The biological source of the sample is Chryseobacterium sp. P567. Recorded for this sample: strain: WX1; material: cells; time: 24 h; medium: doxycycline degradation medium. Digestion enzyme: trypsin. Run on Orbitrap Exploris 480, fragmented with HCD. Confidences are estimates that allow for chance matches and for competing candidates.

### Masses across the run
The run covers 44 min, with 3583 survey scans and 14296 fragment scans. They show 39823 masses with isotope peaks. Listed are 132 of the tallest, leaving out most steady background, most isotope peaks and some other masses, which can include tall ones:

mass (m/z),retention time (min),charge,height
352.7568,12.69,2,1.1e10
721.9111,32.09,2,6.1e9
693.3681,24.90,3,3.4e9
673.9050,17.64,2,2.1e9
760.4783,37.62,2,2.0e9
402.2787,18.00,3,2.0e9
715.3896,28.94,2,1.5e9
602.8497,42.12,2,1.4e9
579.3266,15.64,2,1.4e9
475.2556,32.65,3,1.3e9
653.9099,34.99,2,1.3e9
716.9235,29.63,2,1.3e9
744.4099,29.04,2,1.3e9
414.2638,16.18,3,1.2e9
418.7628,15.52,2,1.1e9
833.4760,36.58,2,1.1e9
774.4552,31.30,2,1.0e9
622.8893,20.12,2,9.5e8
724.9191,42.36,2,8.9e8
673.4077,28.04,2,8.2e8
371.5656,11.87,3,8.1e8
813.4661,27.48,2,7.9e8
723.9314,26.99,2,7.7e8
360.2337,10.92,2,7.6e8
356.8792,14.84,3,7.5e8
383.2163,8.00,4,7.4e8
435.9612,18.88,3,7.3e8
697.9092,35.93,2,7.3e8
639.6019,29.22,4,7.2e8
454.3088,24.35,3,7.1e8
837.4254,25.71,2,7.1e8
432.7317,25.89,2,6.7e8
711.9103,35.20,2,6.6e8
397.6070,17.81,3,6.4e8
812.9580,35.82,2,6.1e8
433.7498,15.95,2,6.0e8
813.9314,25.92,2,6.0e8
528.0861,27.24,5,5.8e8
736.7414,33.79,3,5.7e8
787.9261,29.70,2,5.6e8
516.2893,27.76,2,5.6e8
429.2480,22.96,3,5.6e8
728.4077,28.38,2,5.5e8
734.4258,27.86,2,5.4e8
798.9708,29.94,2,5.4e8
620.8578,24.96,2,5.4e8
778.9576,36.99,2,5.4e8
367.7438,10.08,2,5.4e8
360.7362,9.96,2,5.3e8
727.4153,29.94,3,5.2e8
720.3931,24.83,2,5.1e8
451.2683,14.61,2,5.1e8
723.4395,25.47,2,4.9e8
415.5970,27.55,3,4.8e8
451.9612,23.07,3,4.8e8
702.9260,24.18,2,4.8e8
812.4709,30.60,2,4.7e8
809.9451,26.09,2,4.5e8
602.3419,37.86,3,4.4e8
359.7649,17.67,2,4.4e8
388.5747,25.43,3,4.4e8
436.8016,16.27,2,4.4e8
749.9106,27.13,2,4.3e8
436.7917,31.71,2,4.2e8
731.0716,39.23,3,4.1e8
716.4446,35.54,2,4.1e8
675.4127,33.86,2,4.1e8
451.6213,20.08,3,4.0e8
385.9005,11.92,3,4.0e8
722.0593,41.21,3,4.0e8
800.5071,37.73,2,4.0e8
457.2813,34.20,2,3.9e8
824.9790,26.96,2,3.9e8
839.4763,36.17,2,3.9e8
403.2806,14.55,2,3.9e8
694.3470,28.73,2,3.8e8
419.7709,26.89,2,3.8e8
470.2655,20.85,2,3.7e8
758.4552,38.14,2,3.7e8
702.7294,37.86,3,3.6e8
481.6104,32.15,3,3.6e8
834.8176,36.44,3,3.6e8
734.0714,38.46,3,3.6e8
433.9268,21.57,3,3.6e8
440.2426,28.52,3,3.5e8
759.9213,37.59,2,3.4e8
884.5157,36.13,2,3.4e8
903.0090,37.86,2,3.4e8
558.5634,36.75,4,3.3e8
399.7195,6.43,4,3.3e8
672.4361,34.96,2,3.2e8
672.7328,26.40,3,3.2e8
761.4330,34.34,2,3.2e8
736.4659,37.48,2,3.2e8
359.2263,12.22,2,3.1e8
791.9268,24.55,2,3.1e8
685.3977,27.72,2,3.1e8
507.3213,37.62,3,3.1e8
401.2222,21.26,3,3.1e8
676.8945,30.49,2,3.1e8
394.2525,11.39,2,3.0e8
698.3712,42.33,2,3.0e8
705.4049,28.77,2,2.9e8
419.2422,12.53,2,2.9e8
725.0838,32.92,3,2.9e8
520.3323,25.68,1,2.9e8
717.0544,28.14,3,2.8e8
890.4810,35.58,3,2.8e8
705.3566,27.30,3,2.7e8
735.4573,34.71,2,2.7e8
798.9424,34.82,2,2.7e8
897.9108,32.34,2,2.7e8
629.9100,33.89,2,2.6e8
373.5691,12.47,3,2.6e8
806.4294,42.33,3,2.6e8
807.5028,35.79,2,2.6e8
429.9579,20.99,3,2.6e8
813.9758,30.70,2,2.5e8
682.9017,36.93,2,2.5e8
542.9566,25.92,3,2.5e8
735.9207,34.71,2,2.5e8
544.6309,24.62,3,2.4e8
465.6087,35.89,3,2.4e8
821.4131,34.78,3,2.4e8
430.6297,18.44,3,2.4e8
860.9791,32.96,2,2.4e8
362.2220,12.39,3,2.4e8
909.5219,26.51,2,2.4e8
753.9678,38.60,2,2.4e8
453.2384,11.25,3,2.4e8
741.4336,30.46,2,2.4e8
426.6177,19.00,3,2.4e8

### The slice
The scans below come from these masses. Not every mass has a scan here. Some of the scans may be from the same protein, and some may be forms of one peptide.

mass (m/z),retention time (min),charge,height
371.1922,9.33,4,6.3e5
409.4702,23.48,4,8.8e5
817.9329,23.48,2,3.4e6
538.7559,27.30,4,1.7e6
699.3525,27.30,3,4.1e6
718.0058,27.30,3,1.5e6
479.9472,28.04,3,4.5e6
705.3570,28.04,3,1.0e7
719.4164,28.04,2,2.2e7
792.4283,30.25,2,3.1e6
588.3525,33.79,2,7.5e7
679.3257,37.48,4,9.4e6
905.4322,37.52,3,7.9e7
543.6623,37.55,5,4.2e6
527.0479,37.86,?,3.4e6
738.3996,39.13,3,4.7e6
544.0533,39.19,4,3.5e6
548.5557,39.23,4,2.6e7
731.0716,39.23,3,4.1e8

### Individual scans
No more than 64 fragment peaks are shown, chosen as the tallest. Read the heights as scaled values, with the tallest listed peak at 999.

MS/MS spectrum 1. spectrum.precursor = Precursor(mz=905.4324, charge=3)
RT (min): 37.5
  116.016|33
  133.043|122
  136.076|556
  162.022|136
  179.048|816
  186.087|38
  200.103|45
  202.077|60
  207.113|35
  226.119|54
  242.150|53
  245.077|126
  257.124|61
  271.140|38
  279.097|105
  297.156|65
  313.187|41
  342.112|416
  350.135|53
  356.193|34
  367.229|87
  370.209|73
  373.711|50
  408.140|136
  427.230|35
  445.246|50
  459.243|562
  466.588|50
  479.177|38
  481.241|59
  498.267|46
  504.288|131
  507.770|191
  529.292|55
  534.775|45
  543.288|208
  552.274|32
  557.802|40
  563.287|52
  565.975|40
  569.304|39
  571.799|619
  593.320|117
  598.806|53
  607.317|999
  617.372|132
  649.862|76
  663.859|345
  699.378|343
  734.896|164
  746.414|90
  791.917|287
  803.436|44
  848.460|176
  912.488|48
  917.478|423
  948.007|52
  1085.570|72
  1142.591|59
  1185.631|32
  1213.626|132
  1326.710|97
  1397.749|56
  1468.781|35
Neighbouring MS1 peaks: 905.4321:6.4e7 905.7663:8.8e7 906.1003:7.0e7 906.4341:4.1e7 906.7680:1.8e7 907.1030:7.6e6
Assignment: (+229.16)-HHIEGNPAGAIAANLQAAYDEYC(+57.02) (near certain, 99%)
Annotation: Imm-C(cam) at 133.043, Imm-Y at 136.076, y1 at 179.048, int(AN) at 186.087, int(QA) at 200.103, int(PAG) at 226.119, int(LQ) at 242.150, int(DE) at 245.077, int(AAN) at 257.124, int(QAA) at 271.140, int(YD) at 279.097, int(PAGA) at 297.156, int(LQA) at 313.187, y2 at 342.112, int(AYD) at 350.135, int(NLQ) at 356.193, b1 at 367.229, int(IAAN) at 370.209, b4²⁺ at 373.711, int(YDE) at 408.140, int(ANLQ) at 427.230, b6²⁺ at 459.243, int(AYDE) at 479.177, b2 at 504.288, b7²⁺ at 507.770, b8-NH3²⁺ at 534.775, b8²⁺ at 543.288, b9-NH3²⁺ at 563.287, b9²⁺ at 571.799, b10-NH3²⁺ at 598.806, b10²⁺ at 607.317, b3 at 617.372, b11²⁺ at 663.859, b12²⁺ at 699.378, b13²⁺ at 734.896, b4 at 746.414, b14²⁺ at 791.917, b5 at 803.436, b15²⁺ at 848.460, b16²⁺ at 912.488, b6 at 917.478, b17²⁺ at 948.007, b8 at 1085.570, b9 at 1142.591, a10 at 1185.631, b10 at 1213.626, b11 at 1326.710, b12 at 1397.749, b13 at 1468.781

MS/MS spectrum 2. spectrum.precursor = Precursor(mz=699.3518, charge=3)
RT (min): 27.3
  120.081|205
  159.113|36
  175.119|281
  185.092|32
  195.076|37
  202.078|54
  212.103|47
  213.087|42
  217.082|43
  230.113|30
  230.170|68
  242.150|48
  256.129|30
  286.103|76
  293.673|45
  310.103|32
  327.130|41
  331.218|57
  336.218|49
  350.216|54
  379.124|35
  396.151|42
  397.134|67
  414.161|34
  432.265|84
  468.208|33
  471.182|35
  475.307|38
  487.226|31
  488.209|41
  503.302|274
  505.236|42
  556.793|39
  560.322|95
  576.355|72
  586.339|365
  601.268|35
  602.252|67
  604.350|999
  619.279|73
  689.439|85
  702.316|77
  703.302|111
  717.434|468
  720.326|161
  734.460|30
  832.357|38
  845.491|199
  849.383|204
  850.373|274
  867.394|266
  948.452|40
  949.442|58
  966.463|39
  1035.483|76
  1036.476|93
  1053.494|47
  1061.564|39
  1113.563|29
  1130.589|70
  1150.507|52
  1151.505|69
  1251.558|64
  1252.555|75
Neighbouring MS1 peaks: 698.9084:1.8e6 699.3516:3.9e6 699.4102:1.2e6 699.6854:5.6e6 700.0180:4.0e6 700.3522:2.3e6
Assignment: (+229.16)-TTATIQTDS(-18.01)VFTNNTDR (toss-up, 60%); else (+229.16)-TTATIQTD(-18.01)SVFTNNTDR (long shot, 15%); else (+229.16)-TTATIQT(-18.01)DSVFTNNTDR (long shot, 15%)
Localization is not certain.
Annotation, taking the likeliest candidate: Imm-F at 120.081, y1 at 175.119, int(QT-H2O) at 212.103, int(TD) at 217.082, int(QT) at 230.113, tag ion at 230.170, int(IQ) at 242.150, int(TDS(-18.01)) at 286.103, b1 at 331.218, int(QTDS(-18.01)) at 414.161, b2 at 432.265, a3 at 475.307, y4-H2O at 487.226, y4-NH3 at 488.209, b3 at 503.302, y4 at 505.236, a4 at 576.355, b4-H2O at 586.339, y5-H2O at 601.268, y5-NH3 at 602.252, b4 at 604.350, y5 at 619.279, a5 at 689.439, y6-H2O at 702.316, y6-NH3 at 703.302, b5 at 717.434, y6 at 720.326, b6 at 845.491, y7-H2O at 849.383, y7-NH3 at 850.373, y7 at 867.394, y8-H2O at 948.452, y8-NH3 at 949.442, y8 at 966.463, y9 at 1035.483, b8 at 1061.564, b9-NH3 at 1113.563, b9 at 1130.589, y10 at 1150.507, y10 isotope at 1151.505, y11 at 1251.558, y11 isotope at 1252.555

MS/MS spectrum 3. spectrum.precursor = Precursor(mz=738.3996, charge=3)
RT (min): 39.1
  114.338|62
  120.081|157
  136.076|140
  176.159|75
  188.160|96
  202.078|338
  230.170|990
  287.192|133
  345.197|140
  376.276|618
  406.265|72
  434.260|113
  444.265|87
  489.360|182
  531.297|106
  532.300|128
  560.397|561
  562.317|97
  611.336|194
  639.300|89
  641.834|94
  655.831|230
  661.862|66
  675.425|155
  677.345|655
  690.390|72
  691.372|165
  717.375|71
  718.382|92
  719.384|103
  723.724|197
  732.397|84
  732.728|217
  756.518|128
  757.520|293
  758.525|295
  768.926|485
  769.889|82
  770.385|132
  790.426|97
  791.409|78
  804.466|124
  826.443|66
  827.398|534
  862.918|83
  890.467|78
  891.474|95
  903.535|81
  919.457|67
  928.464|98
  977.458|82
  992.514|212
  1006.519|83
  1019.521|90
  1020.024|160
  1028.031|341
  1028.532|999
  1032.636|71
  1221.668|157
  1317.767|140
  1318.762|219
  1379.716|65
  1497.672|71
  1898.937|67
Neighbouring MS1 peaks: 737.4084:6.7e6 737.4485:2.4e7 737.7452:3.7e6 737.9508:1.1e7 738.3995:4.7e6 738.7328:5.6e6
Assignment: unknown

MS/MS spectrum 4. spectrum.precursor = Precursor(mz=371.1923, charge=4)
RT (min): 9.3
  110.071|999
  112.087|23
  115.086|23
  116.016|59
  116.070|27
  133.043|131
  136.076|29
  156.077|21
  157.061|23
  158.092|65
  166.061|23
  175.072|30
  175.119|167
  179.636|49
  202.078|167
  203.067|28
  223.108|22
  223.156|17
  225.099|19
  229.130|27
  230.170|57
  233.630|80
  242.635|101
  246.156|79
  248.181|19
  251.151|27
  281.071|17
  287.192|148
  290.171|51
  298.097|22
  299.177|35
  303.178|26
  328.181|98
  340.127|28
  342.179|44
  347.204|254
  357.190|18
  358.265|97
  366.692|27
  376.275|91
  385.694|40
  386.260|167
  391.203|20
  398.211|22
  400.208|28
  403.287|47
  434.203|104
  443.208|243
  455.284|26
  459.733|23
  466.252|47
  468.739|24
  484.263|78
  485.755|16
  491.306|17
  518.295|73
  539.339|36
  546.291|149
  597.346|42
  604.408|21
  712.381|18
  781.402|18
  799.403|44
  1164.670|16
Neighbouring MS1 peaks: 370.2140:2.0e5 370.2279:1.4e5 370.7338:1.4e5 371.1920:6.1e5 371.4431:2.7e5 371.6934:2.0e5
Assignment: (+229.16)-GVC(+57.02)HSDLHTAR (near certain, 99%)
Annotation: Imm-H at 110.071, Imm-R-NH3 at 112.087, Imm-C(cam) at 133.043, y1-NH3 at 158.092, int(SD-CO) at 175.072, y1 at 175.119, int(SD) at 203.067, int(LH-CO) at 223.156, int(HS) at 225.099, y2-NH3 at 229.130, tag ion at 230.170, y4-H2O²⁺ at 233.630, y4²⁺ at 242.635, y2 at 246.156, int(LH) at 251.151, b1 at 287.192, y5-H2O²⁺ at 290.171, int(C(+57.02)H) at 298.097, y5²⁺ at 299.177, int(HSD) at 340.127, b4²⁺ at 342.179, y3 at 347.204, a2 at 358.265, precursor-H2O⁴⁺ at 366.692, b5²⁺ at 385.694, b2 at 386.260, y7-H2O²⁺ at 391.203, y7²⁺ at 400.208, b6-H2O²⁺ at 434.203, b6²⁺ at 443.208, y8-H2O²⁺ at 459.733, y4-H2O at 466.252, y8²⁺ at 468.739, y4 at 484.263, a3 at 518.295, b3 at 546.291, y5 at 597.346, y6 at 712.381, y7-H2O at 781.402, y7 at 799.403

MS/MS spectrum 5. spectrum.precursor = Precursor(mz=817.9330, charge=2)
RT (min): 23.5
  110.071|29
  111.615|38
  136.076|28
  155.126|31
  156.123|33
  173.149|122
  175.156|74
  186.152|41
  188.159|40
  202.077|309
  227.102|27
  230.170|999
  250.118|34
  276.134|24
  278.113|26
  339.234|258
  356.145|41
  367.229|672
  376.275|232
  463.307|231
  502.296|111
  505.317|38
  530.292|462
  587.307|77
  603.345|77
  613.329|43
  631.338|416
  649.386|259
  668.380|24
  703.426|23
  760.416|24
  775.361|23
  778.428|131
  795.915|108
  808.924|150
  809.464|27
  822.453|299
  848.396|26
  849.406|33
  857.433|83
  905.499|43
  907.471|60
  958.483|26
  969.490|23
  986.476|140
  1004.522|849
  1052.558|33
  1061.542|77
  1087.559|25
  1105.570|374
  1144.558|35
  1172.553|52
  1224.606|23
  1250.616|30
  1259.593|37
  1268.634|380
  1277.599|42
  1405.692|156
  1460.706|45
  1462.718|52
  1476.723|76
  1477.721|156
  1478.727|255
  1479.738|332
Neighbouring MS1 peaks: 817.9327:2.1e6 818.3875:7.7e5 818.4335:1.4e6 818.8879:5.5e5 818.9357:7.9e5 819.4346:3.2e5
Assignment: (+229.16)-HYTPEEWSK(+229.16) (near certain, 99%)
Annotation: Imm-H at 110.071, Imm-Y at 136.076, int(PE) at 227.102, tag ion at 230.170, a1 at 339.234, int(PEE) at 356.145, b1 at 367.229, y1 at 376.275, y2 at 463.307, a2 at 502.296, b2 at 530.292, a3 at 603.345, b3-H2O at 613.329, b3 at 631.338, y3 at 649.386, y4-H2O at 760.416, y4 at 778.428, precursor-H2O²⁺ at 808.924, b5 at 857.433, y5 at 907.471, a6 at 958.483, b6 at 986.476, y6 at 1004.522, y7-H2O at 1087.559, y7 at 1105.570, a7 at 1144.558, b7 at 1172.553, y8-H2O at 1250.616, b8 at 1259.593, y8 at 1268.634

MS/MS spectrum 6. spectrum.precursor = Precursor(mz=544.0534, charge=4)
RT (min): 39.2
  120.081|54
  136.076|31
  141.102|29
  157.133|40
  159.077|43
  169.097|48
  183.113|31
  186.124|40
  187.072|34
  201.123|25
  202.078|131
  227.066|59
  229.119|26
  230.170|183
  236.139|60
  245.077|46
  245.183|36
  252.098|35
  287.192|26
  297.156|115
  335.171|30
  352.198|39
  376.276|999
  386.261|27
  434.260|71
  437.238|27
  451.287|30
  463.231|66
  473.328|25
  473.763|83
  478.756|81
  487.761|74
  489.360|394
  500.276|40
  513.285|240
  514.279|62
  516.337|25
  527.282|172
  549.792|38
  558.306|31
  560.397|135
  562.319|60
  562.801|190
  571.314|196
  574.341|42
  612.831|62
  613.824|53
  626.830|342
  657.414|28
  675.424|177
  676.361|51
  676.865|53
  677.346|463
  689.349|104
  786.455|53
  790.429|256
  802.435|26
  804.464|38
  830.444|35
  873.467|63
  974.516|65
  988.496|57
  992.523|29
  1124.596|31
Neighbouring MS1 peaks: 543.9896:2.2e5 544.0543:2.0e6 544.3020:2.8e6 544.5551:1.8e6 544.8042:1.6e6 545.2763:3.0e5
Assignment: (+229.16)-GFQDLT(-18.01)TPAQVEDALK(+229.16) (likely, 80%); else (+229.16)-GFQDLTT(-18.01)PAQVEDALK(+229.16) (long shot, 10%)
Localization is not certain.
Annotation, taking the likeliest candidate: Imm-F at 120.081, int(PA-CO) at 141.102, int(DA-CO) at 159.077, int(PA) at 169.097, int(DA) at 187.072, int(DL-CO) at 201.123, int(ED-H2O) at 227.066, int(DL) at 229.119, tag ion at 230.170, int(ED) at 245.077, y2²⁺ at 245.183, b1 at 287.192, int(PAQ) at 297.156, y1 at 376.276, b2 at 434.260, y2 at 489.360, y3 at 560.397, b3 at 562.319, y4-H2O at 657.414, y4 at 675.424, b4 at 677.346, y5-H2O at 786.455, b5 at 790.429, y5 at 804.464, b6 at 873.467, b7 at 974.516, b9-H2O at 1124.596

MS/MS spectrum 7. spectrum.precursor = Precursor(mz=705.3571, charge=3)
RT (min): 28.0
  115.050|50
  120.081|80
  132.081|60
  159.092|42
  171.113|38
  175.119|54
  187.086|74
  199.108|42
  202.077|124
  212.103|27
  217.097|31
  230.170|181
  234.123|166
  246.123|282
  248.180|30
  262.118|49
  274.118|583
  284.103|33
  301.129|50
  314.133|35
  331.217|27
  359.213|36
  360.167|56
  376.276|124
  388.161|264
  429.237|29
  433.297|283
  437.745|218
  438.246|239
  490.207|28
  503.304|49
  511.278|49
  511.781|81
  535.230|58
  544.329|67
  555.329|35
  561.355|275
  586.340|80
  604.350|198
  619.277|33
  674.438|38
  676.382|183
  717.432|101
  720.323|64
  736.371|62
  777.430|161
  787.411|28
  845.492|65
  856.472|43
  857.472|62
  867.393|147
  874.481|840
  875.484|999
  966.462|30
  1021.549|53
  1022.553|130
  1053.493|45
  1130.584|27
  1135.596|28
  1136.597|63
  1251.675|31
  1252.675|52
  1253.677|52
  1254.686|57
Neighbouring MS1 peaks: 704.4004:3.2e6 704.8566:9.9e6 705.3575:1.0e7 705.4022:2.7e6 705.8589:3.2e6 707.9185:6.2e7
Assignment: (+229.16)-TTATIQTDSVFTNNTDR (very likely, 90%)
Annotation: Imm-F at 120.081, y1 at 175.119, tag ion at 230.170, b1 at 331.217, b3 at 503.304, b4-H2O at 586.340, b4 at 604.350, y5 at 619.277, b5 at 717.432, y6 at 720.323, b6 at 845.492, y7 at 867.393, y8 at 966.462, y9 at 1053.493, b9-H2O at 1130.584

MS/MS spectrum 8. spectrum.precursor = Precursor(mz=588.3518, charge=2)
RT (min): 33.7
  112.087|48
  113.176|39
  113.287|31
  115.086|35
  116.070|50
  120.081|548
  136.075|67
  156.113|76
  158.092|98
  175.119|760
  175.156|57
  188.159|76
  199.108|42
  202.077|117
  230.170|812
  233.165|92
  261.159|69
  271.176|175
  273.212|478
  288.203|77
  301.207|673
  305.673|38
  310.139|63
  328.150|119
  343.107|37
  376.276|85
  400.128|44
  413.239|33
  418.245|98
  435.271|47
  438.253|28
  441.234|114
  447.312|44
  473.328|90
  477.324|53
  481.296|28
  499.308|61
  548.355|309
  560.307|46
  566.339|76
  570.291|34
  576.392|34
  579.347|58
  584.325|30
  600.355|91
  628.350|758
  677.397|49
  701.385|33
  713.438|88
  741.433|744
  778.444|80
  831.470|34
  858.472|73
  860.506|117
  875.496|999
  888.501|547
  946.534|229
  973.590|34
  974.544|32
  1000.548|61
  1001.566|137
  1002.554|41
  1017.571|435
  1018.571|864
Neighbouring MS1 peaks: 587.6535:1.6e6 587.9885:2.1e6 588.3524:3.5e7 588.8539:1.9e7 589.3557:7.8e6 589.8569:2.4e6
Assignment: (+229.16)-APTELFIR (near certain, 99%)
Annotation: Imm-R-NH3 at 112.087, Imm-F at 120.081, y1-NH3 at 158.092, y1 at 175.119, int(PT) at 199.108, tag ion at 230.170, int(LF-CO) at 233.165, int(LF) at 261.159, y2-NH3 at 271.176, a1 at 273.212, y2 at 288.203, b1 at 301.207, int(PTE-H2O) at 310.139, int(PTE) at 328.150, y3-NH3 at 418.245, y3 at 435.271, y7²⁺ at 438.253, int(PTEL) at 441.234, b3-H2O at 481.296, b3 at 499.308, y4 at 548.355, precursor-H2O²⁺ at 579.347, a4 at 600.355, b4 at 628.350, y5 at 677.397, int(PTELFI) at 701.385, a5 at 713.438, b5 at 741.433, y6 at 778.444, y7-NH3 at 858.472, a6 at 860.506, y7 at 875.496, b6 at 888.501

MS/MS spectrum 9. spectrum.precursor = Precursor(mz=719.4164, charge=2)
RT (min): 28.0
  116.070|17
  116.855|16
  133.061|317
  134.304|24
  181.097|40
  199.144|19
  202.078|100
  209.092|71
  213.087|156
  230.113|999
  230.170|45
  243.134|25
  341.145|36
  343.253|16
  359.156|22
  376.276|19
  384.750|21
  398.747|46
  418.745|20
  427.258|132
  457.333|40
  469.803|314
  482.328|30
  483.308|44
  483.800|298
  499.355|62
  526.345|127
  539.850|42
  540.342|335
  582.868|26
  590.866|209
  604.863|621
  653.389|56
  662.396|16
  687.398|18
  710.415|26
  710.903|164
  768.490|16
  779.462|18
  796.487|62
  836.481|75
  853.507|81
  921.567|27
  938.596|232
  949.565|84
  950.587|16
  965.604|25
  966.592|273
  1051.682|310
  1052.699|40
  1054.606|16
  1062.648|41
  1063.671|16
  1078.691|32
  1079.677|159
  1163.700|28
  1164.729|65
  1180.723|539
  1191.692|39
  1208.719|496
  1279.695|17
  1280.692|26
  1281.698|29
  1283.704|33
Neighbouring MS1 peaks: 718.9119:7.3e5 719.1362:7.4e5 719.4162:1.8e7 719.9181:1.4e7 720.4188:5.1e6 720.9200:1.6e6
Assignment: (+229.16)-LRPAEGIIEPN (near certain, 99%)
Annotation: y1 at 133.061, y2-NH3 at 213.087, y2 at 230.113, tag ion at 230.170, int(IE) at 243.134, y3-H2O at 341.145, b1 at 343.253, y3 at 359.156, b5²⁺ at 398.747, b6-NH3²⁺ at 418.745, b6²⁺ at 427.258, b2-NH3 at 482.328, b7²⁺ at 483.800, b2 at 499.355, b8²⁺ at 540.342, b9²⁺ at 604.863, b10²⁺ at 653.389, precursor-H2O²⁺ at 710.415, precursor-NH3²⁺ at 710.903, a5 at 768.490, b5-NH3 at 779.462, b5 at 796.487, b6-NH3 at 836.481, b6 at 853.507, a7 at 938.596, b7-NH3 at 949.565, b7 at 966.592, a8 at 1051.682, b8-NH3 at 1062.648, b8 at 1079.677, a9 at 1180.723, b9-NH3 at 1191.692, b9 at 1208.719

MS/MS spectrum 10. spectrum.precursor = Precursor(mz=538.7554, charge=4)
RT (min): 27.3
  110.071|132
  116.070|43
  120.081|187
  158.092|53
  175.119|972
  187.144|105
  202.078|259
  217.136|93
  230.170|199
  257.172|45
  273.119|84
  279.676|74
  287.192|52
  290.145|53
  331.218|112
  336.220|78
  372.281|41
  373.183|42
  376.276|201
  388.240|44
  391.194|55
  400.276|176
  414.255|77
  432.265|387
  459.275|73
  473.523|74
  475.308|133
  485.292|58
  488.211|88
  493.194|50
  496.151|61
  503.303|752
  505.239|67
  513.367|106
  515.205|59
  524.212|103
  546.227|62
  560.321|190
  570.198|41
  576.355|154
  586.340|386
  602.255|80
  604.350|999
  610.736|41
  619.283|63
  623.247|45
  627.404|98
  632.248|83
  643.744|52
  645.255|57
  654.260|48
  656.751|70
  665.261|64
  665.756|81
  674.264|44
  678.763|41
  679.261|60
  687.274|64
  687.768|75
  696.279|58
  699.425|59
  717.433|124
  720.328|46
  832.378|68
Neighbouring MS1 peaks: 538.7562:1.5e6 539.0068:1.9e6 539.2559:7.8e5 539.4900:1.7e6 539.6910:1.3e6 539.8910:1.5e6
Against scan 7, the neutral mass is about 37.94 Da heavier. Recurring here: scan 7's b1, b3, b4, b5, y1, y5 and y6.
Assignment: (+229.16)-TTATIQTDSVFTNNTDR + a calcium ion in place of two protons (+37.947 Da) (site open) (very likely, 90%)
Annotation: Imm-F at 120.081, y1-NH3 at 158.092, y1 at 175.119, tag ion at 230.170, y2-NH3 at 273.119, y2 at 290.145, b1 at 331.218, y3-H2O at 373.183, y3 at 391.194, b2-H2O at 414.255, b2 at 432.265, a3 at 475.308, b3-H2O at 485.292, y4-NH3 at 488.211, b3 at 503.303, y4 at 505.239, a4 at 576.355, b4-H2O at 586.340, y5-NH3 at 602.255, b4 at 604.350, y5 at 619.283, y11-H2O²⁺ at 645.255, y11²⁺ at 654.260, b5-H2O at 699.425, b5 at 717.433, y6 at 720.328

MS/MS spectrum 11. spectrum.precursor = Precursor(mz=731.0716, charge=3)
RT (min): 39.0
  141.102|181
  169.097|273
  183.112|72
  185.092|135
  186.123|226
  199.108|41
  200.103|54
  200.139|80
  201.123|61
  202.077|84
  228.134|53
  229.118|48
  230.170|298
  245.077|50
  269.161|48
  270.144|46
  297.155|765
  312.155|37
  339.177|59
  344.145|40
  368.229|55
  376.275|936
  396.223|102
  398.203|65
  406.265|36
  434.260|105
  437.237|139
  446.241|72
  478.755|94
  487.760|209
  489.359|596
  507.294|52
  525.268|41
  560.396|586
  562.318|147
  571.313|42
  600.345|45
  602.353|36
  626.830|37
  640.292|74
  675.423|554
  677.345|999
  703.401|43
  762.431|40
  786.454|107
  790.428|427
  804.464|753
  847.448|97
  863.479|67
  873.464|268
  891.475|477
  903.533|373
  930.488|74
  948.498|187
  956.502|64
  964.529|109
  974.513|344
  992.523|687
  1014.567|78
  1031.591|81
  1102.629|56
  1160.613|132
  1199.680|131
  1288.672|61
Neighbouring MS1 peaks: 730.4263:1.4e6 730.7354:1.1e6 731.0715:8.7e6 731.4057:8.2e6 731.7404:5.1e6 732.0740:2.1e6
Assignment: (+229.16)-GFQDLTTPAQVEDALK(+229.16) (near certain, 99%)
Annotation: int(PA-CO) at 141.102, int(PA) at 169.097, int(TP) at 199.108, int(AQ) at 200.103, int(QV-CO) at 200.139, int(DL-CO) at 201.123, int(QV) at 228.134, int(DL) at 229.118, tag ion at 230.170, int(ED) at 245.077, int(TPA) at 270.144, int(PAQ) at 297.155, int(VED) at 344.145, y1 at 376.275, int(PAQV) at 396.223, int(TPAQ) at 398.203, a2 at 406.265, b2 at 434.260, y2 at 489.359, y7-H2O²⁺ at 507.294, int(PAQVE) at 525.268, y3 at 560.396, b3 at 562.318, y9²⁺ at 600.345, int(PAQVED) at 640.292, y4 at 675.423, b4 at 677.345, a5 at 762.431, y5-H2O at 786.454, b5 at 790.428, y5 at 804.464, a6 at 863.479, b6-H2O at 873.464, b6 at 891.475, y6 at 903.533, a7 at 964.529, b7-H2O at 974.513, b7 at 992.523, y7-NH3 at 1014.567, y7 at 1031.591, y8 at 1102.629, b9 at 1160.613, y9 at 1199.680, b10 at 1288.672

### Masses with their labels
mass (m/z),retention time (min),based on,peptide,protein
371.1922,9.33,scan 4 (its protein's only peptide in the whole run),(+229.16)-GVC(+57.02)HSDLHTAR,Hydroxyacid dehydrogenase (A0A0N0IX01) (rests on one peptide)
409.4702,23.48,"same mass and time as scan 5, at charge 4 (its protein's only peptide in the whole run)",(+229.16)-HYTPEEWSK(+229.16),a variant or close relative of guaC (rests on one peptide)
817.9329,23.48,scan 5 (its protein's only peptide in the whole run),(+229.16)-HYTPEEWSK(+229.16),a variant or close relative of guaC (rests on one peptide)
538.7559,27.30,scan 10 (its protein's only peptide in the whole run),(+229.16)-TTATIQTDSVFTNNTDR + a calcium ion in place of two protons (+37.947 Da) (site open),Polyisoprenoid-binding protein (A0A411DPE3) (rests on one peptide)
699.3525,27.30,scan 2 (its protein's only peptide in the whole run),(+229.16)-TTATIQTDS(-18.01)VFTNNTDR (site uncertain),Polyisoprenoid-binding protein (A0A411DPE3) (rests on one peptide)
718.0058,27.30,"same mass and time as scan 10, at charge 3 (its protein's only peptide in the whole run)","(+229.16)-TTATIQTDSVFTNNTDR plus a calcium ion in place of two protons (+37.947 Da), site not determined",Polyisoprenoid-binding protein (A0A411DPE3) (rests on one peptide)
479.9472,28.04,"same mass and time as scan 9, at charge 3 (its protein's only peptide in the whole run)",(+229.16)-LRPAEGIIEPN,Tyrosine lyase ThiH (A0A1N7PLT7) (rests on one peptide)
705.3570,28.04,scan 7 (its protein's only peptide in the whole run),(+229.16)-TTATIQTDSVFTNNTDR,Polyisoprenoid-binding protein (A0A411DPE3) (rests on one peptide)
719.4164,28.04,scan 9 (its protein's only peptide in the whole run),(+229.16)-LRPAEGIIEPN,Tyrosine lyase ThiH (A0A1N7PLT7) (rests on one peptide)
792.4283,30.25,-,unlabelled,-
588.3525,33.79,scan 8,(+229.16)-APTELFIR,P-type Zn(2+) transporter (A0A0N0ZTF3)
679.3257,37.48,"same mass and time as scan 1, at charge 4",(+229.16)-HHIEGNPAGAIAANLQAAYDEYC(+57.02),BrxA/BrxB family bacilliredoxin (A0A1Z3W628)
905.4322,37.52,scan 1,(+229.16)-HHIEGNPAGAIAANLQAAYDEYC(+57.02),BrxA/BrxB family bacilliredoxin (A0A1Z3W628)
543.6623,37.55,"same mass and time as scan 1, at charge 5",(+229.16)-HHIEGNPAGAIAANLQAAYDEYC(+57.02),BrxA/BrxB family bacilliredoxin (A0A1Z3W628)
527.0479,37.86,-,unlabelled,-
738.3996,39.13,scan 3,unlabelled,-
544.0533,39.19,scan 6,(+229.16)-GFQDLT(-18.01)TPAQVEDALK(+229.16) (site uncertain),BrxA/BrxB family bacilliredoxin (A0A1Z3W628)
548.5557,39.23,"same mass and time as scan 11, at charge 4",(+229.16)-GFQDLTTPAQVEDALK(+229.16),BrxA/BrxB family bacilliredoxin (A0A1Z3W628)
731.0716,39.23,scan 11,(+229.16)-GFQDLTTPAQVEDALK(+229.16),BrxA/BrxB family bacilliredoxin (A0A1Z3W628)

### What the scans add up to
- Scans 1, 6 and 11: 2 peptides of BrxA/BrxB family bacilliredoxin (EG352_14525, A0A1Z3W628, Chryseobacterium indologenes). These scans cover residues 18-33 and 114-136 of its 136 residues.